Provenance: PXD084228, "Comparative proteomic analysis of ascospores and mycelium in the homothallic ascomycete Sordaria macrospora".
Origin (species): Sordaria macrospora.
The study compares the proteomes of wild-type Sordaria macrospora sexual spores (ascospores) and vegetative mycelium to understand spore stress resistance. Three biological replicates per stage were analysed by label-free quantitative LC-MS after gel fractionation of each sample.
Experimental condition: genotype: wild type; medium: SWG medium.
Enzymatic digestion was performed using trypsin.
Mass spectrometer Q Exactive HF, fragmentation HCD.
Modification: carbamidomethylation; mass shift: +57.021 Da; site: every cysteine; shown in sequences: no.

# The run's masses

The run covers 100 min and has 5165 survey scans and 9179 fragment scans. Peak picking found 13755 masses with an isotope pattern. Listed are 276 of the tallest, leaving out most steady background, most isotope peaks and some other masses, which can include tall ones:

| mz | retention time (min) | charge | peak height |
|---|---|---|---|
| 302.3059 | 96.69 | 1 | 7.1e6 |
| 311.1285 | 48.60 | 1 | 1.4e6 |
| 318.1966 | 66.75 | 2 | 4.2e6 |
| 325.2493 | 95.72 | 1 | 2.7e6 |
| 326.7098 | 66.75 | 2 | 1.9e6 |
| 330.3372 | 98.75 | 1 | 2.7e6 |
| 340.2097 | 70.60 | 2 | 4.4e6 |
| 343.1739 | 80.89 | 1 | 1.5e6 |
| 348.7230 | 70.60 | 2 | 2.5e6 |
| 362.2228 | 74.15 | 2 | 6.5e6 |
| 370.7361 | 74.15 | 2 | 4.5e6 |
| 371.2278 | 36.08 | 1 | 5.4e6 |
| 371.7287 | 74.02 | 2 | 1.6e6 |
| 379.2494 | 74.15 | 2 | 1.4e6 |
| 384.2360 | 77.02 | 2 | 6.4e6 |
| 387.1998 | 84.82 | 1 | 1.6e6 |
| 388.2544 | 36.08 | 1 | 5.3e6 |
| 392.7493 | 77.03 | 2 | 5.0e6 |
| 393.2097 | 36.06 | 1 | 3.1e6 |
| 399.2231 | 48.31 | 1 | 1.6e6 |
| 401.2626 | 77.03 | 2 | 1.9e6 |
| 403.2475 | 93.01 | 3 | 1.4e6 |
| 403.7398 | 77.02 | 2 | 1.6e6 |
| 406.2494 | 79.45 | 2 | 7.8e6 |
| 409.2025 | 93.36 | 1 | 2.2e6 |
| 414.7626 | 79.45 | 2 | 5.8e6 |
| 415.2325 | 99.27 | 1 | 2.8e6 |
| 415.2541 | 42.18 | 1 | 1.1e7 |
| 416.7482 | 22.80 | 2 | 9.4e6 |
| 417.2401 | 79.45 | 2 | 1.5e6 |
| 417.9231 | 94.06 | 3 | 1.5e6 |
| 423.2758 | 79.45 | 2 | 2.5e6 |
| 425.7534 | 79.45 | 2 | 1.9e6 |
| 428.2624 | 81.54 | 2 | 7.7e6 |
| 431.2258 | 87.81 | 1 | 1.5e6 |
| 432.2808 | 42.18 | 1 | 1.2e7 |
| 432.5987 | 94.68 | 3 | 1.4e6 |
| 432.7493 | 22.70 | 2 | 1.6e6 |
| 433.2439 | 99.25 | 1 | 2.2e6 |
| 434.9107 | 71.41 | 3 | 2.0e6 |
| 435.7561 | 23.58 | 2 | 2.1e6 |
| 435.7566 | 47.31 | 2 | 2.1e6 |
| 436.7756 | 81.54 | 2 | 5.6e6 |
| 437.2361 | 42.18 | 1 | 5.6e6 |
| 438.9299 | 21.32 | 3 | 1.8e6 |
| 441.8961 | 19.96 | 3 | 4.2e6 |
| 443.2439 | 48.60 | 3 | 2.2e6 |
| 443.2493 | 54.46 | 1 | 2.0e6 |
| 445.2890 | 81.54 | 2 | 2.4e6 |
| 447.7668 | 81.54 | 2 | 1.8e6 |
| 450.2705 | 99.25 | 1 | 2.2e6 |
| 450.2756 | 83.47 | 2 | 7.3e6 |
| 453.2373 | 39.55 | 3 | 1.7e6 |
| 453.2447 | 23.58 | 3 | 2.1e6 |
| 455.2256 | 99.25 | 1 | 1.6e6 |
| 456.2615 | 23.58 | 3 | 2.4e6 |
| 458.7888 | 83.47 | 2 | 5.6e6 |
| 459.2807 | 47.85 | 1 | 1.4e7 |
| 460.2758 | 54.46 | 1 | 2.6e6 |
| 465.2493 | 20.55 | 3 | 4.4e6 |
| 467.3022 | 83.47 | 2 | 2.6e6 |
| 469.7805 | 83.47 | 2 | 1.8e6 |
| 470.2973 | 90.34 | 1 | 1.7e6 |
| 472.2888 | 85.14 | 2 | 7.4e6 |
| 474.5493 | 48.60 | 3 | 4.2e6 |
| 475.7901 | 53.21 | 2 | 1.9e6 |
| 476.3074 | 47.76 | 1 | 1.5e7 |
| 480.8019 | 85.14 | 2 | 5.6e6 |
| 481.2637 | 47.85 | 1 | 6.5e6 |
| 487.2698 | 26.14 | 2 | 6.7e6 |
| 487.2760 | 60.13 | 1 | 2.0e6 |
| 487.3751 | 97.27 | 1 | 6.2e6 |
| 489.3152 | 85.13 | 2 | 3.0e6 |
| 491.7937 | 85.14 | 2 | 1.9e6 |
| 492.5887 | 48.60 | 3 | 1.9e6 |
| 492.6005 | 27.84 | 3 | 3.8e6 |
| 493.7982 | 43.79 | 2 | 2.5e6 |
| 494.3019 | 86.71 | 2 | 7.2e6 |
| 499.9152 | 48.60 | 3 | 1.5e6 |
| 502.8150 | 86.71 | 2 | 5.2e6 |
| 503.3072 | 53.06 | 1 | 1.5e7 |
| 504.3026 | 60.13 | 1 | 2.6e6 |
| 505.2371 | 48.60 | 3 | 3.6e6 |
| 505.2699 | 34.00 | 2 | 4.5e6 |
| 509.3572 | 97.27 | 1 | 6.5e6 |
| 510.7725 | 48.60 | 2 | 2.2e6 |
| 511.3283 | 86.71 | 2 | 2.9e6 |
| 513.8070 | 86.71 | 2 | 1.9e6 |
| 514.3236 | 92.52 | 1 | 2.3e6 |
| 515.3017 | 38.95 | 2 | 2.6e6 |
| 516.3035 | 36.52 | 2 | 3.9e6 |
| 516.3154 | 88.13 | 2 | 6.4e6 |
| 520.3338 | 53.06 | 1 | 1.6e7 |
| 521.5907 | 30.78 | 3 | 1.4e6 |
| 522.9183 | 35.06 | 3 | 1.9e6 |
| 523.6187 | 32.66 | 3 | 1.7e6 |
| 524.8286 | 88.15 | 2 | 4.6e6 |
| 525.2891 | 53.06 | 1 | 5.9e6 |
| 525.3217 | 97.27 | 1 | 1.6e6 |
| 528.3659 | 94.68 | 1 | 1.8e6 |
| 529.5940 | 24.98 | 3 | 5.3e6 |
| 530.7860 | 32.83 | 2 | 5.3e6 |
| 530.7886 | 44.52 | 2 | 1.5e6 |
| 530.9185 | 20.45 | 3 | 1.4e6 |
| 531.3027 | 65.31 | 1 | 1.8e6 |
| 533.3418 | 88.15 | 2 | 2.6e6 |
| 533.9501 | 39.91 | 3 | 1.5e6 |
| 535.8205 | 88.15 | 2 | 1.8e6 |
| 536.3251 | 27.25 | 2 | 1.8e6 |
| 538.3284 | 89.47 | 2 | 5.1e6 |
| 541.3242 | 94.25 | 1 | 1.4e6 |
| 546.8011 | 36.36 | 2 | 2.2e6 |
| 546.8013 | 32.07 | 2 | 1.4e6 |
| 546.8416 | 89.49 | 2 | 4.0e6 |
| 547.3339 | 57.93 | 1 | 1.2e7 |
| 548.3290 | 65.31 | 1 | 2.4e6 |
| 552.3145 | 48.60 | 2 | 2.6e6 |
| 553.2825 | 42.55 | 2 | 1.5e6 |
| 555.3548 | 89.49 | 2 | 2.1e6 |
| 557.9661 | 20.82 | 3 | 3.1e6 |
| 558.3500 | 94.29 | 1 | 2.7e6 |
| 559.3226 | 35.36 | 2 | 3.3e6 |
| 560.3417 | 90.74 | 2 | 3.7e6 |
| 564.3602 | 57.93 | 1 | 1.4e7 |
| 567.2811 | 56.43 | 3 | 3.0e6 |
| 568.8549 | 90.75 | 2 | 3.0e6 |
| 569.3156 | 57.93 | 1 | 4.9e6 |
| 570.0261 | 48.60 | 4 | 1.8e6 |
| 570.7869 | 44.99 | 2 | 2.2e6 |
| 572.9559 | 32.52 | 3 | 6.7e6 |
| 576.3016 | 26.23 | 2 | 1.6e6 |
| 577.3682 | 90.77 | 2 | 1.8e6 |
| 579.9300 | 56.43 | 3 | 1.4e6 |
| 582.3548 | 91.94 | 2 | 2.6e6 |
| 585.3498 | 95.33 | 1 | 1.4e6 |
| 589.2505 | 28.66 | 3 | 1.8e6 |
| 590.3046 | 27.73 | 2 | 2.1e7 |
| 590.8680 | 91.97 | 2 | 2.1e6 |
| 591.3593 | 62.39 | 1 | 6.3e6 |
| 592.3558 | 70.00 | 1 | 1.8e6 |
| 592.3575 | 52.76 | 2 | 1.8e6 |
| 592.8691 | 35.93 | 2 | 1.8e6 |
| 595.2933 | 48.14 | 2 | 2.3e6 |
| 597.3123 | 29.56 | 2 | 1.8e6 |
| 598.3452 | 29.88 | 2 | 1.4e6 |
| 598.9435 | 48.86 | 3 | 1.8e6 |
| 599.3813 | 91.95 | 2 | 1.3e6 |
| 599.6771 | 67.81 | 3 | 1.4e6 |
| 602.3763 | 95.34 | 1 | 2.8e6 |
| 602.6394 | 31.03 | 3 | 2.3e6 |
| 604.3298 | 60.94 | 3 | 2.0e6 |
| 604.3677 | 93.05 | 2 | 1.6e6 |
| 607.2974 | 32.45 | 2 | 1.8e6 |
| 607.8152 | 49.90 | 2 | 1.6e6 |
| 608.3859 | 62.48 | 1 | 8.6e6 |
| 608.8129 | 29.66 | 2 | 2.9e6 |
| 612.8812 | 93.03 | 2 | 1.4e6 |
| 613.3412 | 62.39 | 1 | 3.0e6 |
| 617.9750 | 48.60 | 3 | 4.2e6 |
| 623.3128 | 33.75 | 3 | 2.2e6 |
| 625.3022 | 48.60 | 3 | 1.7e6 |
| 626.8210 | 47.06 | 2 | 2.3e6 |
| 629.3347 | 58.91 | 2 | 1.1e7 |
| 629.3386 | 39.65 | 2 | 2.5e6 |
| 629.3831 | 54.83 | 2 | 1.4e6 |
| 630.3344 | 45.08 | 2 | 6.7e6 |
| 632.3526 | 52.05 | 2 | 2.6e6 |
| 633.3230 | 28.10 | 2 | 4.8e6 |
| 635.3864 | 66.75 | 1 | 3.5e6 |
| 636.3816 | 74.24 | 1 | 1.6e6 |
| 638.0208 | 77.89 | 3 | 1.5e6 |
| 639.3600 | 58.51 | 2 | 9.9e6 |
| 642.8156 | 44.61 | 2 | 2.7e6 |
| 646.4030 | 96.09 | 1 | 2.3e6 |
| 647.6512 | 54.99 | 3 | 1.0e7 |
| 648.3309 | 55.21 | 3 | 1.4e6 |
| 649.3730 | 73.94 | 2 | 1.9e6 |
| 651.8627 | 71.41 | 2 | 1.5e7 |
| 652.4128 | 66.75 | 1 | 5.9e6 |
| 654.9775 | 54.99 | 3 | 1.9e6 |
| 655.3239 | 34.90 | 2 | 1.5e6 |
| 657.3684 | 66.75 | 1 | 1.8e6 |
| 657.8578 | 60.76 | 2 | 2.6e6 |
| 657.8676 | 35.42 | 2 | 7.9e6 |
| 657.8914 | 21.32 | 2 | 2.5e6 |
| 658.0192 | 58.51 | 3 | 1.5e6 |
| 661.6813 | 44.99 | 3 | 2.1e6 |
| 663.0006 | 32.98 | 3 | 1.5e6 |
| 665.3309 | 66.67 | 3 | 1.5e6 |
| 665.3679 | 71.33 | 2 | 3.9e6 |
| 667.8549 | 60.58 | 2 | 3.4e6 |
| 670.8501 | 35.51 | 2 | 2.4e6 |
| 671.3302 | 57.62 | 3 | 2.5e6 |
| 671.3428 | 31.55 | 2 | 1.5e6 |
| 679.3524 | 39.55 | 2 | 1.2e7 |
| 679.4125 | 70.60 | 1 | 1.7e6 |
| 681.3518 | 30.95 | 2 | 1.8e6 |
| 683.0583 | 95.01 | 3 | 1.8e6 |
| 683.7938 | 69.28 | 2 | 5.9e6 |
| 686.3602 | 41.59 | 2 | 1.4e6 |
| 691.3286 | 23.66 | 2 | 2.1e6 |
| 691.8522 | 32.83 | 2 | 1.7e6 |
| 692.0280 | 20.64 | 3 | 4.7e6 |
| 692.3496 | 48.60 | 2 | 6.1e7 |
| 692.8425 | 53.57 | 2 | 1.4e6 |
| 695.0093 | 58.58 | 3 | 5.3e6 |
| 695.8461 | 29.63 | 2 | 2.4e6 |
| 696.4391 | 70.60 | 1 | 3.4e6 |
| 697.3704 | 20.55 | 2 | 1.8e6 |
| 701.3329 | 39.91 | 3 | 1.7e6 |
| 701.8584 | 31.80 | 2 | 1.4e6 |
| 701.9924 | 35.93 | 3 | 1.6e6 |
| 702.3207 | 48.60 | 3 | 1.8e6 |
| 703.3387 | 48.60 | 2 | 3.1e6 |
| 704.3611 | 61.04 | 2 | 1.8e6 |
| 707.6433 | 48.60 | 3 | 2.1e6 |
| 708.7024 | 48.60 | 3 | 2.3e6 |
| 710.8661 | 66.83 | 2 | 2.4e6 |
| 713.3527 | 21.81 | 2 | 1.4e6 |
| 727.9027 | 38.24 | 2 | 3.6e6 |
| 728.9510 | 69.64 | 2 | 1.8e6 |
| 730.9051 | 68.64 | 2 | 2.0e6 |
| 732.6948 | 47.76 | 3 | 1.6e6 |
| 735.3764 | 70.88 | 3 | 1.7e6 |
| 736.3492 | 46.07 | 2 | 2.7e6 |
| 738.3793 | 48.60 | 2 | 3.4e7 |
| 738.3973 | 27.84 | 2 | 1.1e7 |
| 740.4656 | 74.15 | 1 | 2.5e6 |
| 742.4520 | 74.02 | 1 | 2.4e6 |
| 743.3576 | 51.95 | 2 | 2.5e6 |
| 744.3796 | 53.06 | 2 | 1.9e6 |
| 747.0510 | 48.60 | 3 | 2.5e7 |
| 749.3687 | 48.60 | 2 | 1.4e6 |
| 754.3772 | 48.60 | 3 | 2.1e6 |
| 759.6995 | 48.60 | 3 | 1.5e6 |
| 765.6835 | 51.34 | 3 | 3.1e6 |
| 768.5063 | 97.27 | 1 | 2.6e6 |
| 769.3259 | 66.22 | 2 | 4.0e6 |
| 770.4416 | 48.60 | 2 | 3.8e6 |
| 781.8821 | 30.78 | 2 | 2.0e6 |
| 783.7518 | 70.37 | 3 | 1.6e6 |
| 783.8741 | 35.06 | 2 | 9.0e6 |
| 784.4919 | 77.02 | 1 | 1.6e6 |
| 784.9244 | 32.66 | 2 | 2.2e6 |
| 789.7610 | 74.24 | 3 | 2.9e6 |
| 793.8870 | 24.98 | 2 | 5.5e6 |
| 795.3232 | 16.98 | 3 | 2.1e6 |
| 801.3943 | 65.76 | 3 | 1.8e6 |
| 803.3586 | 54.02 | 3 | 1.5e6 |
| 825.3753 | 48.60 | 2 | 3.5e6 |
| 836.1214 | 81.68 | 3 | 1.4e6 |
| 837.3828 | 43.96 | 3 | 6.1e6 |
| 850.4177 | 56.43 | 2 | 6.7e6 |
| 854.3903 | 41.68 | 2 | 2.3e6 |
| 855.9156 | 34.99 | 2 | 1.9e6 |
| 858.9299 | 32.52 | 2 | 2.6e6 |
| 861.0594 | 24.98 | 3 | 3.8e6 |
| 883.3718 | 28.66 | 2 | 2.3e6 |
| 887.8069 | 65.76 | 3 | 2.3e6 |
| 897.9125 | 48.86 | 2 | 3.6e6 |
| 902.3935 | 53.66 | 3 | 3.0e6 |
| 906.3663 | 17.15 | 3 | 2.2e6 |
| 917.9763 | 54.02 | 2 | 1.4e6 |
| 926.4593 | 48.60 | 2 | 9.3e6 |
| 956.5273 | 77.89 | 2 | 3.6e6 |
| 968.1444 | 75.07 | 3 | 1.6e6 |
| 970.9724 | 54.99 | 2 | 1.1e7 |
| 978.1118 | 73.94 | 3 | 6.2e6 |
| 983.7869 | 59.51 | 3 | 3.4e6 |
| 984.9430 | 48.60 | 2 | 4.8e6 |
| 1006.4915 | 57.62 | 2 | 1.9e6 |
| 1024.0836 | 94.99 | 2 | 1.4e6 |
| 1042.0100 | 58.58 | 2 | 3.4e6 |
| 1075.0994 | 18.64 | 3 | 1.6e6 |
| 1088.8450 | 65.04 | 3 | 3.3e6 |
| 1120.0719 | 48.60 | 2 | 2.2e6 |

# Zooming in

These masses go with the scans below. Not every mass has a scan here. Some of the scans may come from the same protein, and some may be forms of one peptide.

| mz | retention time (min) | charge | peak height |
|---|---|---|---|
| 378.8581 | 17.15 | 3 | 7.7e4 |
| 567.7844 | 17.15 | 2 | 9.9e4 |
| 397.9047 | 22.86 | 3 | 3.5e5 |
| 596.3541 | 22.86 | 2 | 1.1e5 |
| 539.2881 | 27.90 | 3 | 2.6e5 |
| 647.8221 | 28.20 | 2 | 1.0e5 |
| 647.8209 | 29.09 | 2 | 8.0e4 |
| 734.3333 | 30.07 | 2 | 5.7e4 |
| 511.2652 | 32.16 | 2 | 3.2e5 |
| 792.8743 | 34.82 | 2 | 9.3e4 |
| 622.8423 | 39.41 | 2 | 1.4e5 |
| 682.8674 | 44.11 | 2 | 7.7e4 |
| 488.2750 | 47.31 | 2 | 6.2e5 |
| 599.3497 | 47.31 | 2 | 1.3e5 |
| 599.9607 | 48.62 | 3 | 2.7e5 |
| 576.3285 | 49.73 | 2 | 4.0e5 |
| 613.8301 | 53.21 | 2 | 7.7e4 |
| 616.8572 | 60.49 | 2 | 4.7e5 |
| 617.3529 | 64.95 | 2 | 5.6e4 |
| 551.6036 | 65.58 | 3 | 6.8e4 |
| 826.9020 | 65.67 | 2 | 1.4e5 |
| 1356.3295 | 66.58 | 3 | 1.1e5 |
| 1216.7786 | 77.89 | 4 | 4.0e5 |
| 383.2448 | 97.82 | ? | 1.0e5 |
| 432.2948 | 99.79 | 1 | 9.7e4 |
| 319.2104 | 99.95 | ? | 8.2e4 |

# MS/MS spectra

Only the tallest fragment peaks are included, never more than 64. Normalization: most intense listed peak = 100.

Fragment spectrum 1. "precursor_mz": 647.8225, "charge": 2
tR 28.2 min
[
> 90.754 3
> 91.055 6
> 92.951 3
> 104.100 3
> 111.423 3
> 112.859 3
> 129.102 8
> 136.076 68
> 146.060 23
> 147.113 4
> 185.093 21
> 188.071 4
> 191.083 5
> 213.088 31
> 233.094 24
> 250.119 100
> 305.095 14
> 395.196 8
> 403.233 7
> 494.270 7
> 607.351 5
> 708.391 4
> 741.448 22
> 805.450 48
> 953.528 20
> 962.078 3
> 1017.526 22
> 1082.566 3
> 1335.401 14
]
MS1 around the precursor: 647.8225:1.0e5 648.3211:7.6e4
Ion assignments: {"147.113": "y1+ +K", "395.196": "y3+ +M[Oxidation]T", "494.270": "y4+ +V", "607.351": "y5+ +L", "708.391": "y6+ +T", "805.450": "y7+ +P", "403.233": "y7++", "1017.526": "y9+ +PD", "129.102": "y1-H2O+", "741.448": "y7-CH4SO+", "953.528": "y9-CH4SO+", "250.119": "a2+", "185.093": "int PD-CO", "213.088": "int PD", "136.076": "Imm-Y"}
Proposed sequence: NYPDPTLVM[Oxidation]TK - almost certain
Protein: Isoleucine--tRNA ligase, cytoplasmic (SMACR_07812, A0A8S8ZH26)

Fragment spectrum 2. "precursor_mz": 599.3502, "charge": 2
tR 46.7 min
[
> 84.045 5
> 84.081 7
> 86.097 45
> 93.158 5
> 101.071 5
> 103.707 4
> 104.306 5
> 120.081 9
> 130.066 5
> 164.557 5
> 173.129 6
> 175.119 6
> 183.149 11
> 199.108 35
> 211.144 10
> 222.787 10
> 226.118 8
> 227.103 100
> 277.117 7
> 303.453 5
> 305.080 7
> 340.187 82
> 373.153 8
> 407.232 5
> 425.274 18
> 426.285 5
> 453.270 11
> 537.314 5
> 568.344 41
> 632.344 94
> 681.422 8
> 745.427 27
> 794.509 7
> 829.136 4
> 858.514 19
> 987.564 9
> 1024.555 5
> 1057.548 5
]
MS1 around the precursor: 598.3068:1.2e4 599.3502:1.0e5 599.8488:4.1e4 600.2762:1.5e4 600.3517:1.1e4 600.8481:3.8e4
Ion assignments: {"407.232": "y3+ +M[Oxidation]LK", "632.344": "y5+ +PQ", "745.427": "y6+ +I", "858.514": "y7+ +I", "211.144": "b2+ +IP", "340.187": "b3+ +E", "453.270": "b4+ +I", "568.344": "y5-CH4SO+", "794.509": "y7-CH4SO+", "183.149": "a2+", "425.274": "a4+", "199.108": "int PE-CO", "226.118": "int PQ", "227.103": "int PE", "373.153": "int PQM[Oxidation]", "84.045": "Imm-E-H2O", "84.081": "Imm-K-NH3", "86.097": "Imm-L/I", "101.071": "Imm-Q"}
Proposed sequence: IPEIIPQM[Oxidation]LK - almost certain
Protein: Isoleucine--tRNA ligase, cytoplasmic (SMACR_07812, A0A8S8ZH26)

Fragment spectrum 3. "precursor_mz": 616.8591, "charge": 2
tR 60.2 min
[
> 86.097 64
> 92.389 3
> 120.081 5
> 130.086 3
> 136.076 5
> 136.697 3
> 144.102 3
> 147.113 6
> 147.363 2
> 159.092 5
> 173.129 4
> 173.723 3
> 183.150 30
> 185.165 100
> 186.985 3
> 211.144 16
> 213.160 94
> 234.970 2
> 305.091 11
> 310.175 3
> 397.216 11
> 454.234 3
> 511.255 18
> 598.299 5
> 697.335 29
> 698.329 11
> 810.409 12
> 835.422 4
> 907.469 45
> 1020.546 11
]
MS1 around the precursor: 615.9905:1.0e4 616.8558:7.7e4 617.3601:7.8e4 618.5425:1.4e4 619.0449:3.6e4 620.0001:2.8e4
Ion assignments: {"147.113": "y1+ +K", "310.175": "y2+ +Y", "397.216": "y3+ +S", "511.255": "y4+ +N", "697.335": "y5+ +W", "810.409": "y6+ +L", "907.469": "y7+ +P", "454.234": "y7++", "1020.546": "y8+ +L", "213.160": "b2+ +VL", "130.086": "y1-NH3+", "185.165": "a2+", "183.150": "int LP-CO", "211.144": "int LP", "598.299": "int PLWNS", "86.097": "Imm-L/I", "136.076": "Imm-Y", "159.092": "Imm-W"}
Proposed sequence: VLLPLWNSYK - almost certain
Protein: Isoleucine--tRNA ligase, cytoplasmic (SMACR_07812, A0A8S8ZH26)

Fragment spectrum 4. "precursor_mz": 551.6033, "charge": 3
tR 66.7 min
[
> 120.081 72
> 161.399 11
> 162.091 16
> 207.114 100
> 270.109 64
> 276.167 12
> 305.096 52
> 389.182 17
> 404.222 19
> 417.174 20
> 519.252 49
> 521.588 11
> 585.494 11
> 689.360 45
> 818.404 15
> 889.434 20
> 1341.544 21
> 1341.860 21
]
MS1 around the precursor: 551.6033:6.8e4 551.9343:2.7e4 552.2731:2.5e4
Ion assignments: {"276.167": "y2+ +TR", "404.222": "y3+ +Q", "519.252": "y4+ +D", "689.360": "y6+ +GL", "818.404": "y7+ +E", "889.434": "y8+ +A", "389.182": "b4+", "207.114": "a2+", "270.109": "int PGD", "417.174": "int FPGD", "120.081": "Imm-F"}
Proposed sequence: SFPGDFIAEGLDQTR - almost certain
Protein: Isoleucine--tRNA ligase, cytoplasmic (SMACR_07812, A0A8S8ZH26)

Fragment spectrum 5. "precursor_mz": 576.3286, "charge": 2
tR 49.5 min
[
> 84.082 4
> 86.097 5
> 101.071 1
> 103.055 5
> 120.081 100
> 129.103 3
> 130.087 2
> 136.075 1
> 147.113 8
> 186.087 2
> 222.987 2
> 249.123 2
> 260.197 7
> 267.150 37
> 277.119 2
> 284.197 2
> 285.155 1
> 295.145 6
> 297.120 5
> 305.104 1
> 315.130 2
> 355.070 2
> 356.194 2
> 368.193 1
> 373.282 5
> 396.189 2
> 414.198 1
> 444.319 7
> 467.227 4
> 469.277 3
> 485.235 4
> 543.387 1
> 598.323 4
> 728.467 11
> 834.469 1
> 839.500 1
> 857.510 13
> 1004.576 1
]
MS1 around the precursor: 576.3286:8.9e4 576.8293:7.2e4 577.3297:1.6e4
Ion assignments: {"147.113": "y1+ +K", "260.197": "y2+ +L", "373.282": "y3+ +L", "444.319": "y4+ +A", "543.387": "y5+ +V", "728.467": "y7+ +GQ", "857.510": "y8+ +E", "1004.576": "y9+ +F", "295.145": "b2+ +FF", "129.103": "y1-H2O+", "130.087": "y1-NH3+", "839.500": "y8-H2O+", "267.150": "a2+", "396.189": "a3+", "186.087": "int GQ", "249.123": "int FE-CO", "277.119": "int FE", "284.197": "int VAL", "285.155": "int GQV", "297.120": "int EGQ-H2O", "315.130": "int EGQ", "356.194": "int GQVA", "414.198": "int EGQV", "84.082": "Imm-K-NH3", "86.097": "Imm-L/I", "101.071": "Imm-Q", "120.081": "Imm-F"}
Proposed sequence: FFEGQVALLK - almost certain
Protein: Isoleucine--tRNA ligase, cytoplasmic (SMACR_07812, A0A8S8ZH26)

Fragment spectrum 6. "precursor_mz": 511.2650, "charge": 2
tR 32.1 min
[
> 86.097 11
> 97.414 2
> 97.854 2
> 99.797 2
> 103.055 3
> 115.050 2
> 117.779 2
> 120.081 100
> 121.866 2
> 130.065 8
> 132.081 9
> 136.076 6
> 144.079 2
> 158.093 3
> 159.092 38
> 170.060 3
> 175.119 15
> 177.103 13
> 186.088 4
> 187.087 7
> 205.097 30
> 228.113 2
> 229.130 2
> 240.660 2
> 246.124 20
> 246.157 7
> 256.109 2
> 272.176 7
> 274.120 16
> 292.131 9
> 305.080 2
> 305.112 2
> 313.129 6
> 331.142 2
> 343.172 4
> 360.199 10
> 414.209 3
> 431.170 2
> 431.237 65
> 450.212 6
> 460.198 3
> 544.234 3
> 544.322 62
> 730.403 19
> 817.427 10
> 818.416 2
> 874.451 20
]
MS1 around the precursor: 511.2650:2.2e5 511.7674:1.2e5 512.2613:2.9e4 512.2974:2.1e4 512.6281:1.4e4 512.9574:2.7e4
Ion assignments: {"175.119": "y1+ +R", "246.157": "y2+ +A", "360.199": "y3+ +N", "431.237": "y4+ +A", "544.322": "y5+ +I", "730.403": "y6+ +W", "817.427": "y7+ +S", "874.451": "y8+ +G", "205.097": "b2+ +FG", "292.131": "b3+ +S", "158.093": "y1-NH3+", "229.130": "y2-NH3+", "343.172": "y3-NH3+", "414.209": "y4-NH3+", "187.087": "b2-H2O+", "274.120": "b3-H2O+", "460.198": "b4-H2O+", "177.103": "a2+", "186.088": "int AN", "313.129": "int GSW-H2O", "331.142": "int GSW", "86.097": "Imm-L/I", "120.081": "Imm-F", "159.092": "Imm-W"}
Proposed sequence: FGSWIANAR - almost certain
Protein: Isoleucine--tRNA ligase, cytoplasmic (SMACR_07812, A0A8S8ZH26)

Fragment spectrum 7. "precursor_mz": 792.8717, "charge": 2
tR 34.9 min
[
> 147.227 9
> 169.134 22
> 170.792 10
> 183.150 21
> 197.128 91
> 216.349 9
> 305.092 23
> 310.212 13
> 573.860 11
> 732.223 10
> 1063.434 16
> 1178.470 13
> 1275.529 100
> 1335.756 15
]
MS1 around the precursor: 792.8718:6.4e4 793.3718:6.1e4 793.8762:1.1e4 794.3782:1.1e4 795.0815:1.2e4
Ion assignments: {"1063.434": "y9+", "1178.470": "y10+ +D", "1275.529": "y11+ +P", "197.128": "b2+ +VP", "310.212": "b3+ +L", "169.134": "a2+"}
Proposed sequence: VPLPDGDDETLEER - highly likely
Protein: Uncharacterized protein (SMACR_06298, A0A8S9A2Y9)

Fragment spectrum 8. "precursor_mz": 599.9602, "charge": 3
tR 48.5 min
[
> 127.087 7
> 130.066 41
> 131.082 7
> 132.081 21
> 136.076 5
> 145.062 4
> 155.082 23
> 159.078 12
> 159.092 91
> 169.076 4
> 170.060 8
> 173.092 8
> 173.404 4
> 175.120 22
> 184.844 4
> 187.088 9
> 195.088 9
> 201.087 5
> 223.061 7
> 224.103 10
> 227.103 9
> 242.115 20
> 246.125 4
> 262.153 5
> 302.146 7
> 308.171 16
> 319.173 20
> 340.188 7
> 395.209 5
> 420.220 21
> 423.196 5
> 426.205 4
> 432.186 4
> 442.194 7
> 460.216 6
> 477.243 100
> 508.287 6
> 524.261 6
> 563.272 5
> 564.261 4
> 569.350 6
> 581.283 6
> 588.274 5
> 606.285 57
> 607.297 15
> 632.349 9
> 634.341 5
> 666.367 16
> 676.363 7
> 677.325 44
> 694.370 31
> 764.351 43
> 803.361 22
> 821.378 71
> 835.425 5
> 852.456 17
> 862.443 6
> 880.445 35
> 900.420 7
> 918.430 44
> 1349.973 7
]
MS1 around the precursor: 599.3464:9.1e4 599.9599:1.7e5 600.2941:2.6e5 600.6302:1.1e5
Ion assignments: {"175.120": "y1+ +R", "262.153": "y2+ +S", "477.243": "y4+ +NT", "676.363": "y6+ +KA", "460.216": "y4-NH3+", "803.361": "b16-NH3++", "136.076": "Imm-Y"}
Proposed sequence: SM[Oxidation]PNSYLPASGKANTSR picked at isotope +1 - less likely
Protein: Squalene monooxygenase (SMACR_00934, A0A8S8ZTE7), if the peptide is right

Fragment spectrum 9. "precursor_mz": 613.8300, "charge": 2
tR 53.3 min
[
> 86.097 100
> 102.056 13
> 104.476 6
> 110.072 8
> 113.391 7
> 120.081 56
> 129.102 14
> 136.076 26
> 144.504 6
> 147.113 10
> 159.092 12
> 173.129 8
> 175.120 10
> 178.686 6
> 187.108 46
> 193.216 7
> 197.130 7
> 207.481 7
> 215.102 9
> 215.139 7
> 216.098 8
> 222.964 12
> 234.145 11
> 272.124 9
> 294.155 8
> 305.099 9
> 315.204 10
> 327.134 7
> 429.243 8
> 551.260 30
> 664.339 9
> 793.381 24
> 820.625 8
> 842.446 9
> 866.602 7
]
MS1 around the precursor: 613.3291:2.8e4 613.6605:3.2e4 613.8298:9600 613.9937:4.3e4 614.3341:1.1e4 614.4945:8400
Ion assignments: {"147.113": "y1+ +K", "315.204": "y3+ +PA", "429.243": "y4+ +N", "842.446": "y7+ +NWI", "215.102": "b2+ +DV", "272.124": "b3+ +G", "129.102": "y1-H2O+", "187.108": "a2+", "86.097": "Imm-L/I", "159.092": "Imm-W"}
Proposed sequence: DVGINWINPAK - highly likely
Protein: Uncharacterized protein (SMACR_06298, A0A8S9A2Y9)

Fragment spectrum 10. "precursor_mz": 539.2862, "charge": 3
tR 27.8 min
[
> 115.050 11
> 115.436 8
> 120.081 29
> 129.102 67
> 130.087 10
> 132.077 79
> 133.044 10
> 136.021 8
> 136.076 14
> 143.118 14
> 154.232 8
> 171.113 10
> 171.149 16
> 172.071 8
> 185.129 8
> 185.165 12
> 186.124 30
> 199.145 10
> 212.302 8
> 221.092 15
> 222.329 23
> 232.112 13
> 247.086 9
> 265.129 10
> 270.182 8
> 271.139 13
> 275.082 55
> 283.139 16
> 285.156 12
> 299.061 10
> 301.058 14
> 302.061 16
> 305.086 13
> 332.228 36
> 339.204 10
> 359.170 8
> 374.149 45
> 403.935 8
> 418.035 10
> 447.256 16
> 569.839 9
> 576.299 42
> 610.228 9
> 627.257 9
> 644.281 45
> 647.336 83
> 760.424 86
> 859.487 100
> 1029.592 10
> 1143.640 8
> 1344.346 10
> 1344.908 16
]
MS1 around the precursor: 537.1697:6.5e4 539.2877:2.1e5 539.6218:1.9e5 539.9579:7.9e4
Ion assignments: {"332.228": "y3+ +GKK", "447.256": "y4+ +D", "576.299": "y5+ +E", "647.336": "y6+ +A", "760.424": "y7+ +L", "859.487": "y8+ +V", "1029.592": "y10+ +GI", "1143.640": "y11+ +N", "275.082": "b2+ +NC", "374.149": "b3+ +V", "644.281": "b6+ +VNG", "129.102": "y1-H2O+", "130.087": "y1-NH3+", "627.257": "b6-NH3+", "247.086": "a2+", "143.118": "int GI-CO", "171.113": "int GI", "171.149": "int VV-CO", "172.071": "int NG", "185.129": "int LA", "186.124": "int GK", "199.145": "int VV", "270.182": "int GIV", "271.139": "int VNG", "285.156": "int NGI", "133.044": "Imm-C(cam)"}
Proposed sequence: NCVVNGIVLAEDGKK - almost certain
Protein: Isoleucine--tRNA ligase, cytoplasmic (SMACR_07812, A0A8S8ZH26)

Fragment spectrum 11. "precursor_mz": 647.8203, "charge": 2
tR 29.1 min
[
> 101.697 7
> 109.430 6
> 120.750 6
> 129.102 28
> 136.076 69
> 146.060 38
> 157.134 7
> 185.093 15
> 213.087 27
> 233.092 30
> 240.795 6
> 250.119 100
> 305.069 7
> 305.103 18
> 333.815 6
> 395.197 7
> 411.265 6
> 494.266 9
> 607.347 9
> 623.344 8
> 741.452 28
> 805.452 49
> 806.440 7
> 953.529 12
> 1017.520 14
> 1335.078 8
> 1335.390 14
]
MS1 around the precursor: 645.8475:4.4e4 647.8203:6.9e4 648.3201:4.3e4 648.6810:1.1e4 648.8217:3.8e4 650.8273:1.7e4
The same precursor as scan 1. The peaks in common include scan 1's y3+, y4+, y5+ and y7+.
Ion assignments: {"395.197": "y3+ +M[Oxidation]TK", "494.266": "y4+ +V", "607.347": "y5+ +L", "805.452": "y7+ +PT", "129.102": "y1-H2O+", "741.452": "y7-CH4SO+", "953.529": "y9-CH4SO+", "250.119": "a2+", "185.093": "int PD-CO", "213.087": "int PD", "623.344": "int PDPTLV", "136.076": "Imm-Y"}
Proposed sequence: NYPDPTLVM[Oxidation]TK - almost certain
Protein: Isoleucine--tRNA ligase, cytoplasmic (SMACR_07812, A0A8S8ZH26)

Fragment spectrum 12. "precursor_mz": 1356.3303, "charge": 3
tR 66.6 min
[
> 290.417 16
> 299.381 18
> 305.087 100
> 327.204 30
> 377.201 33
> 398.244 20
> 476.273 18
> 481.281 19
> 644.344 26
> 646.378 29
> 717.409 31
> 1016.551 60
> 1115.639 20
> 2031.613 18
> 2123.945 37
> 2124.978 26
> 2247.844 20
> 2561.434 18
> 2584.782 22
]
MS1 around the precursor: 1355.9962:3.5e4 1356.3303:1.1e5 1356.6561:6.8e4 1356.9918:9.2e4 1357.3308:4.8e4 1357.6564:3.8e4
Ion assignments: {"377.201": "y3+ +TEK", "476.273": "y4+ +V", "646.378": "y6+ +GI", "717.409": "y7+ +A", "1016.551": "y10+ +AVE", "1115.639": "y11+ +V", "327.204": "b3+ +VLN", "398.244": "b4+ +A", "481.281": "b5-H2O+", "644.344": "b6-H2O+"}
Proposed sequence: VLNATYVTDDSGTGIVHQAPAFGEDDYNVAVEAGIVTEK picked at isotope +1 - about even or VLNATYVTDDSGTGIVHQAPAFGEDDYN[Deamidated]VAVEAGIVTEK - less likely
Protein: Isoleucine--tRNA ligase, cytoplasmic (SMACR_07812, A0A8S8ZH26), if the peptide is right

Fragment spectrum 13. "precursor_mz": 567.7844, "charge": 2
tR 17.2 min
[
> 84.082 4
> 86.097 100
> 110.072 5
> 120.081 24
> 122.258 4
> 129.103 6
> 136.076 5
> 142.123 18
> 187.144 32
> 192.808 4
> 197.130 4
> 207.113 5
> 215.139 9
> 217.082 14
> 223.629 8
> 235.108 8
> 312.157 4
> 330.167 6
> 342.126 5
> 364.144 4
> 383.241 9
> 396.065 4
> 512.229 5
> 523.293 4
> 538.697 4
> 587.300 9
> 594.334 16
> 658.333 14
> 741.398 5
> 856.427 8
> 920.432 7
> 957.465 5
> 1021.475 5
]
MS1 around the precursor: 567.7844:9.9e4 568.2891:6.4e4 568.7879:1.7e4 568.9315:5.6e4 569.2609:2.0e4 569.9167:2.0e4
Ion assignments: {"383.241": "y3+ +HVK", "587.300": "y5+ +GM[Oxidation]", "658.333": "y6+ +A", "920.432": "y8+ +DF", "1021.475": "y9+ +T", "215.139": "b2+ +IT", "330.167": "b3+ +D", "129.103": "y1-H2O+", "594.334": "y6-CH4SO+", "856.427": "y8-CH4SO+", "197.130": "b2-H2O+", "312.157": "b3-H2O+", "187.144": "a2+", "217.082": "int TD", "342.126": "int GM[Oxidation]H", "84.082": "Imm-K-NH3", "86.097": "Imm-L/I", "110.072": "Imm-H", "120.081": "Imm-F"}
Proposed sequence: ITDFAGM[Oxidation]HVK - almost certain
Protein: Isoleucine--tRNA ligase, cytoplasmic (SMACR_07812, A0A8S8ZH26)

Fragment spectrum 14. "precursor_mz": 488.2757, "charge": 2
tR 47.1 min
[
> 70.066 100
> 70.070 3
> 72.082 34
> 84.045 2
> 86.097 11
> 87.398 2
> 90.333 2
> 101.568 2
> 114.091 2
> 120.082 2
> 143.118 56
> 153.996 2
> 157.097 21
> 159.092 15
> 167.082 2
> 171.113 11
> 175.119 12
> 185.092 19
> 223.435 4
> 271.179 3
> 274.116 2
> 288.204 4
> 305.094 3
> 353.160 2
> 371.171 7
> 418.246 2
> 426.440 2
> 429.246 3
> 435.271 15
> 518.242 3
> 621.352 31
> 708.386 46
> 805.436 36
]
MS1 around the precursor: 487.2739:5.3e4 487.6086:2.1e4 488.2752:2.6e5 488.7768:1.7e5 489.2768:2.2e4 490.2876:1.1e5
Ion assignments: {"175.119": "y1+ +R", "288.204": "y2+ +I", "435.271": "y3+ +F", "621.352": "y4+ +W", "708.386": "y5+ +S", "805.436": "y6+ +P", "171.113": "b2+ +AV", "271.179": "y2-NH3+", "418.246": "y3-NH3+", "143.118": "a2+", "157.097": "int PS-CO", "167.082": "int PS-H2O", "185.092": "int PS", "274.116": "int SW", "353.160": "int PSW-H2O", "371.171": "int PSW", "518.242": "int PSWF", "70.066": "Imm-P", "72.082": "Imm-V", "86.097": "Imm-L/I", "120.082": "Imm-F", "159.092": "Imm-W"}
Proposed sequence: AVPSWFIR - almost certain
Protein: Isoleucine--tRNA ligase, cytoplasmic (SMACR_07812, A0A8S8ZH26)

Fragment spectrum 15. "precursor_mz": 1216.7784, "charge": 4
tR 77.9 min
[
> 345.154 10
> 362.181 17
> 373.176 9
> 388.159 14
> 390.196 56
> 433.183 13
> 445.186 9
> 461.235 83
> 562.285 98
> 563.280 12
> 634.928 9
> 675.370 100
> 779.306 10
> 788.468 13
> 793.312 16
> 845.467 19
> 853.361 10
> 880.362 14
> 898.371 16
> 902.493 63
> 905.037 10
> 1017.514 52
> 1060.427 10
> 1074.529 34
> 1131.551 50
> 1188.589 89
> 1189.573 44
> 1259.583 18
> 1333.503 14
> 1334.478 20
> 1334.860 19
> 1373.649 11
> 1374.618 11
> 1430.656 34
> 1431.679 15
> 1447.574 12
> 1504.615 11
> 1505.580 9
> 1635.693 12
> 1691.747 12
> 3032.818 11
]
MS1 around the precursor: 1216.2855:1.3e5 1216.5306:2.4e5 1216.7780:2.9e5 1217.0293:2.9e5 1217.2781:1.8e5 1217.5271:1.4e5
Ion assignments: nothing assigned
Proposed sequence: not identified

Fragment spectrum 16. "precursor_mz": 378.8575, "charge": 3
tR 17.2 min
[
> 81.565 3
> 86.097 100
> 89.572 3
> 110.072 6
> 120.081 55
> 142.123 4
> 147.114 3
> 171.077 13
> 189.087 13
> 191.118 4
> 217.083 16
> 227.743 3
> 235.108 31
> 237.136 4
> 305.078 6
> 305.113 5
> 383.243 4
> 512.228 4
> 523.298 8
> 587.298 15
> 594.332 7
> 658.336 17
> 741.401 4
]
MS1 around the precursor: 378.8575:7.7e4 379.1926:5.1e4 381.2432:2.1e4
The same neutral mass as scan 13, in a different charge state and at about the same time. Recurring here: scan 13's y3+, y5+ and y6+.
Ion assignments: {"147.114": "y1+ +K", "383.243": "y3+ +HV", "587.298": "y5+ +GM[Oxidation]", "658.336": "y6+ +A", "523.298": "y5-CH4SO+", "594.332": "y6-CH4SO+", "741.401": "y7-CH4SO+", "189.087": "int TD-CO", "217.083": "int TD", "237.136": "int HV", "86.097": "Imm-L/I", "110.072": "Imm-H", "120.081": "Imm-F"}
Proposed sequence: ITDFAGM[Oxidation]HVK - highly likely
Protein: Isoleucine--tRNA ligase, cytoplasmic (SMACR_07812, A0A8S8ZH26)

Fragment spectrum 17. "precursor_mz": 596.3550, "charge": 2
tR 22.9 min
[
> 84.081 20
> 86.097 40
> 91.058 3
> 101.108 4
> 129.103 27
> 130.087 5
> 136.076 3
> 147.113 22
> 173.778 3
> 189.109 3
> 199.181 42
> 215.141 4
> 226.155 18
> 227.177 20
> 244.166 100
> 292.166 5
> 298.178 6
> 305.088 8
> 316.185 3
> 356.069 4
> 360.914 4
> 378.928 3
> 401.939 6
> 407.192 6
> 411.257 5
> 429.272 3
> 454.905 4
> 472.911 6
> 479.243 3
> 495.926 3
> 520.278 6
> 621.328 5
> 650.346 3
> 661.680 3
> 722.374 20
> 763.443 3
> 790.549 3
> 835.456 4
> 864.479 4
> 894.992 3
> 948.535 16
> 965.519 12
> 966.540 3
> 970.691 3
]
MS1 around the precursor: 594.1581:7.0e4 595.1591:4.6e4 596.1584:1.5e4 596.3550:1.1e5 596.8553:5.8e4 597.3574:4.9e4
Ion assignments: {"147.113": "y1+ +K", "244.166": "y2+ +P", "650.346": "y5+ +YKD", "763.443": "y6+ +L", "864.479": "y7+ +T", "965.519": "y8+ +T", "227.177": "b2+ +LL", "429.272": "b4+ +TT", "948.535": "b8+", "129.103": "y1-H2O+", "130.087": "y1-NH3+", "226.155": "y2-H2O+", "411.257": "b4-H2O+", "199.181": "a2+", "215.141": "int LT", "292.166": "int YK", "298.178": "int LTT-H2O", "316.185": "int LTT", "407.192": "int YKD", "520.278": "int LYKD", "84.081": "Imm-K-NH3", "86.097": "Imm-L/I", "101.108": "Imm-K", "136.076": "Imm-Y"}
Proposed sequence: LLTTLYKDPK - almost certain
Protein: Isoleucine--tRNA ligase, cytoplasmic (SMACR_07812, A0A8S8ZH26)

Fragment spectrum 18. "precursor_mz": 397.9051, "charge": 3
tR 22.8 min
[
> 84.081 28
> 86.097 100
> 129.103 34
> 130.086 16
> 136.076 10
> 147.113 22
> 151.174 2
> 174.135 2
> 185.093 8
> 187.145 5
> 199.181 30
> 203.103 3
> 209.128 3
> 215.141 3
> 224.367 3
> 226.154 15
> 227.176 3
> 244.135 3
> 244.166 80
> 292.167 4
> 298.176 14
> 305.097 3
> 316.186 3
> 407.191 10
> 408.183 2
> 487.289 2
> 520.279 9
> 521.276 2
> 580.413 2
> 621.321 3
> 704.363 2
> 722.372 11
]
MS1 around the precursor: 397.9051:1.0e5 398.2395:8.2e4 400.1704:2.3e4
The same neutral mass as scan 17, at another charge and at about the same time. The peaks in common include scan 17's b2+, y1+ and y2+.
Ion assignments: {"147.113": "y1+ +K", "244.166": "y2+ +P", "487.289": "y4+ +KD", "227.176": "b2+ +LL", "129.103": "y1-H2O+", "130.086": "y1-NH3+", "226.154": "y2-H2O+", "199.181": "a2+", "185.093": "int TT-H2O", "187.145": "int LT-CO", "203.103": "int TT", "215.141": "int LT", "292.167": "int YK", "298.176": "int LTT-H2O", "316.186": "int LTT", "407.191": "int YKD", "520.279": "int LYKD", "84.081": "Imm-K-NH3", "86.097": "Imm-L/I", "136.076": "Imm-Y"}
Proposed sequence: LLTTLYKDPK - highly likely
Protein: Isoleucine--tRNA ligase, cytoplasmic (SMACR_07812, A0A8S8ZH26)

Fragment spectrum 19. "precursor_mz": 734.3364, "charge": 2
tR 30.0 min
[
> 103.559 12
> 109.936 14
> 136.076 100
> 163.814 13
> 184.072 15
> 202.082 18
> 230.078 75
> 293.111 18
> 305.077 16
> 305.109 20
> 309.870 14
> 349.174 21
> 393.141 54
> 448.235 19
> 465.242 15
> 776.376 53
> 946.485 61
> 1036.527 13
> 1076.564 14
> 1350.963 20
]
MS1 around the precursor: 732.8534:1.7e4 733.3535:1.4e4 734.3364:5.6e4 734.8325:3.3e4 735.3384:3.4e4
Ion assignments: {"349.174": "y3+ +DSK", "448.235": "y4+ +V", "776.376": "y7+ +AQE", "946.485": "y9+ +GI", "230.078": "b2+ +ND", "393.141": "b3+ +Y", "202.082": "a2+", "136.076": "Imm-Y"}
Proposed sequence: NDYEGIAQEVDSK - almost certain
Protein: Uncharacterized protein (SMACR_06298, A0A8S9A2Y9)

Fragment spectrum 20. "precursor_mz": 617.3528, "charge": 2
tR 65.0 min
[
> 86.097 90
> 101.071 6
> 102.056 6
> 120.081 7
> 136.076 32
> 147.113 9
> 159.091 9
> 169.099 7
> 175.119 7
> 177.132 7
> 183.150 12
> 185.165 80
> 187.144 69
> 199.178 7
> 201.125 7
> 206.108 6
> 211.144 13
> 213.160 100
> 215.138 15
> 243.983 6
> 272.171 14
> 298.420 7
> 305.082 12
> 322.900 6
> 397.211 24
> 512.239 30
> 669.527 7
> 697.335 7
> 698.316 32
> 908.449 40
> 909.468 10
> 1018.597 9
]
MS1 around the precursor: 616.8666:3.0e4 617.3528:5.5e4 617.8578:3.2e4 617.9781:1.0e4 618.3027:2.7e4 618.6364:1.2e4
Compared with scan 3, this peptide measures about 0.99 Da heavier. The peaks in common include scan 3's b2+, y1+ and y3+. Moved by the same mass: scan 3's y4+ to 512.239, y5+ to 698.316, y7+ to 908.449.
Ion assignments: {"147.113": "y1+ +K", "397.211": "y3+ +SY", "512.239": "y4+ +N[Deamidated]", "698.316": "y5+ +W", "908.449": "y7+ +PL", "213.160": "b2+ +VL", "185.165": "a2+", "183.150": "int LP-CO", "211.144": "int LP", "86.097": "Imm-L/I", "136.076": "Imm-Y", "159.091": "Imm-W"}
Proposed sequence: VLLPLWN[Deamidated]SYK - almost certain
Protein: Isoleucine--tRNA ligase, cytoplasmic (SMACR_07812, A0A8S8ZH26)

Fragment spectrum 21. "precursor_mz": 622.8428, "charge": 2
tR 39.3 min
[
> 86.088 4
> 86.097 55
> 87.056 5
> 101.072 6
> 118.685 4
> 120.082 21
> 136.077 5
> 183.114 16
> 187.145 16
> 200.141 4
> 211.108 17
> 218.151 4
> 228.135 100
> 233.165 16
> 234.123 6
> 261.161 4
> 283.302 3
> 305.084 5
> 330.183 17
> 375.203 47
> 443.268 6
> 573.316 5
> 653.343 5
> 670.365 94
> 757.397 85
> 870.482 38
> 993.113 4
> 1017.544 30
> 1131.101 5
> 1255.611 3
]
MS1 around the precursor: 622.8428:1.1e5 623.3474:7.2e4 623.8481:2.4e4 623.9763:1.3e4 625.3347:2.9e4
Ion assignments: {"573.316": "y6+", "670.365": "y7+ +P", "757.397": "y8+ +S", "870.482": "y9+ +L", "1017.544": "y10+ +F", "228.135": "b2+ +IN", "375.203": "b3+ +F", "653.343": "y7-NH3+", "211.108": "b2-NH3+", "200.141": "a2+", "233.165": "int FL-CO", "261.161": "int FL", "86.097": "Imm-L/I", "87.056": "Imm-N", "101.072": "Imm-Q", "120.082": "Imm-F"}
Proposed sequence: INFLSPGQGVGR - highly likely
Protein: FACT complex subunit (SMACR_03231, A0A8S8ZZT4)

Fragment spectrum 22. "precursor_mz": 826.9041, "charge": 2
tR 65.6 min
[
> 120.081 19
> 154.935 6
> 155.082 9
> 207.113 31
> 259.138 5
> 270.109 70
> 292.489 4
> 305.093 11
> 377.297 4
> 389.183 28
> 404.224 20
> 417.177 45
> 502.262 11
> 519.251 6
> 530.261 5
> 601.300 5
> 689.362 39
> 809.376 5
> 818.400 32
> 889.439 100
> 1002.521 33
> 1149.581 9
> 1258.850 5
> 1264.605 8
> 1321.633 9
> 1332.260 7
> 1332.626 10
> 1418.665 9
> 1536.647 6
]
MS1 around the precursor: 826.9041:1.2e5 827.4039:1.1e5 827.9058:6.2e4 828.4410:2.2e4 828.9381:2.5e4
Same neutral mass as scan 4, at another charge. The peaks in common include scan 4's b4+, y3+, y4+, y6+, y7+ and y8+.
Ion assignments: {"404.224": "y3+ +QTR", "519.251": "y4+ +D", "689.362": "y6+ +GL", "818.400": "y7+ +E", "889.439": "y8+ +A", "1002.521": "y9+ +I", "1149.581": "y10+ +F", "1264.605": "y11+ +D", "1321.633": "y12+ +G", "1418.665": "y13+ +P", "389.183": "b4+", "259.138": "y2-NH3+", "207.113": "a2+", "155.082": "int PG", "270.109": "int PGD", "417.177": "int FPGD", "530.261": "int PGDFI", "601.300": "int PGDFIA", "120.081": "Imm-F"}
Proposed sequence: SFPGDFIAEGLDQTR - almost certain
Protein: Isoleucine--tRNA ligase, cytoplasmic (SMACR_07812, A0A8S8ZH26)

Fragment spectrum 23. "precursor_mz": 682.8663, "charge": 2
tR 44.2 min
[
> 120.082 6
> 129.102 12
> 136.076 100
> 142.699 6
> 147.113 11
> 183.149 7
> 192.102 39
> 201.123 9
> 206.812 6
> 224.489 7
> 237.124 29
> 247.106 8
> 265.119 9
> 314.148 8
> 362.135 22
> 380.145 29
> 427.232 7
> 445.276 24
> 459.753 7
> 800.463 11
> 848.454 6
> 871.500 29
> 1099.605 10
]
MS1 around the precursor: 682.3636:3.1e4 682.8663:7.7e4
Ion assignments: {"147.113": "y1+ +K", "445.276": "y4+ +ANL", "800.463": "y7+ +NQI", "871.500": "y8+ +A", "1099.605": "y10+ +DI", "265.119": "b2+ +YT", "380.145": "b3+ +D", "129.102": "y1-H2O+", "247.106": "b2-H2O+", "362.135": "b3-H2O+", "237.124": "a2+", "314.148": "int ANQ", "427.232": "int IANQ", "136.076": "Imm-Y"}
Proposed sequence: YTDIANQIANLK picked at isotope +1 - almost certain
Protein: FACT complex subunit (SMACR_03231, A0A8S8ZZT4)

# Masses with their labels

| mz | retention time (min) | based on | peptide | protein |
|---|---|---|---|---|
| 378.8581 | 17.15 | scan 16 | ITDFAGM[Oxidation]HVK | Isoleucine--tRNA ligase, cytoplasmic (A0A8S8ZH26) |
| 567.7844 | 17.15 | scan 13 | ITDFAGM[Oxidation]HVK | Isoleucine--tRNA ligase, cytoplasmic (A0A8S8ZH26) |
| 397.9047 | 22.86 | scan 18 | LLTTLYKDPK | Isoleucine--tRNA ligase, cytoplasmic (A0A8S8ZH26) |
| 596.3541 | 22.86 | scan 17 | LLTTLYKDPK | Isoleucine--tRNA ligase, cytoplasmic (A0A8S8ZH26) |
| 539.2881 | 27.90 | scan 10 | NCVVNGIVLAEDGKK | Isoleucine--tRNA ligase, cytoplasmic (A0A8S8ZH26) |
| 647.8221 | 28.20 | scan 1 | NYPDPTLVM[Oxidation]TK | Isoleucine--tRNA ligase, cytoplasmic (A0A8S8ZH26) |
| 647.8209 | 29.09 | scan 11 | NYPDPTLVM[Oxidation]TK | Isoleucine--tRNA ligase, cytoplasmic (A0A8S8ZH26) |
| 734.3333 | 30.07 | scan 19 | NDYEGIAQEVDSK | Uncharacterized protein (A0A8S9A2Y9) |
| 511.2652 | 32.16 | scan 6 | FGSWIANAR | Isoleucine--tRNA ligase, cytoplasmic (A0A8S8ZH26) |
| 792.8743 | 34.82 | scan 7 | VPLPDGDDETLEER | Uncharacterized protein (A0A8S9A2Y9) |
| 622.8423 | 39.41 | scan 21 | INFLSPGQGVGR | FACT complex subunit (A0A8S8ZZT4) |
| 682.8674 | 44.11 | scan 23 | YTDIANQIANLK picked at isotope +1 | FACT complex subunit (A0A8S8ZZT4) |
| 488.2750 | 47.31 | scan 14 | AVPSWFIR | Isoleucine--tRNA ligase, cytoplasmic (A0A8S8ZH26) |
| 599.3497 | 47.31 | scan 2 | IPEIIPQM[Oxidation]LK | Isoleucine--tRNA ligase, cytoplasmic (A0A8S8ZH26) |
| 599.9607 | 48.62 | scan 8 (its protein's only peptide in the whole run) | SM[Oxidation]PNSYLPASGKANTSR picked at isotope +1 (only a guess) | Squalene monooxygenase (A0A8S8ZTE7), if the peptide is right (rests on one peptide) |
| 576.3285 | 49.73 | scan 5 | FFEGQVALLK | Isoleucine--tRNA ligase, cytoplasmic (A0A8S8ZH26) |
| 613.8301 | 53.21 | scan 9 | DVGINWINPAK | Uncharacterized protein (A0A8S9A2Y9) |
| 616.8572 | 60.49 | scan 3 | VLLPLWNSYK | Isoleucine--tRNA ligase, cytoplasmic (A0A8S8ZH26) |
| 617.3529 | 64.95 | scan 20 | VLLPLWN[Deamidated]SYK | Isoleucine--tRNA ligase, cytoplasmic (A0A8S8ZH26) |
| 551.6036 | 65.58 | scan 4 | SFPGDFIAEGLDQTR | Isoleucine--tRNA ligase, cytoplasmic (A0A8S8ZH26) |
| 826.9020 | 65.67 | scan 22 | SFPGDFIAEGLDQTR | Isoleucine--tRNA ligase, cytoplasmic (A0A8S8ZH26) |
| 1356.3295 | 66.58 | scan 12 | VLNATYVTDDSGTGIVHQAPAFGEDDYNVAVEAGIVTEK picked at isotope +1 (only a guess) | Isoleucine--tRNA ligase, cytoplasmic (A0A8S8ZH26), if the peptide is right |
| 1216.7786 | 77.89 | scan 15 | unassigned | - |
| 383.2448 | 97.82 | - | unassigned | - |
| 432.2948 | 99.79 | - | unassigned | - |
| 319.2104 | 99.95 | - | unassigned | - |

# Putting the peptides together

- Scans 1, 2, 3, 4, 5, 6, 10, 11, 13, 14, 16, 17, 18, 20 and 22: 10 peptides of Isoleucine--tRNA ligase, cytoplasmic (SMACR_07812, A0A8S8ZH26). These scans cover residues 256-265, 358-367, 407-424, 441-449, 549-563, 584-598, 605-615 and 650-669 of its 1079 residues. Scan 12 may belong here too.
- Scans 7, 9 and 19: 3 peptides of Uncharacterized protein (SMACR_06298, A0A8S9A2Y9). These scans cover residues 735-745, 814-827 and 881-893 of its 1126 residues.
- Scans 21 and 23: 2 peptides of FACT complex subunit (SMACR_03231, A0A8S8ZZT4). These scans cover residues 406-417 and 444-455 of its 850 residues.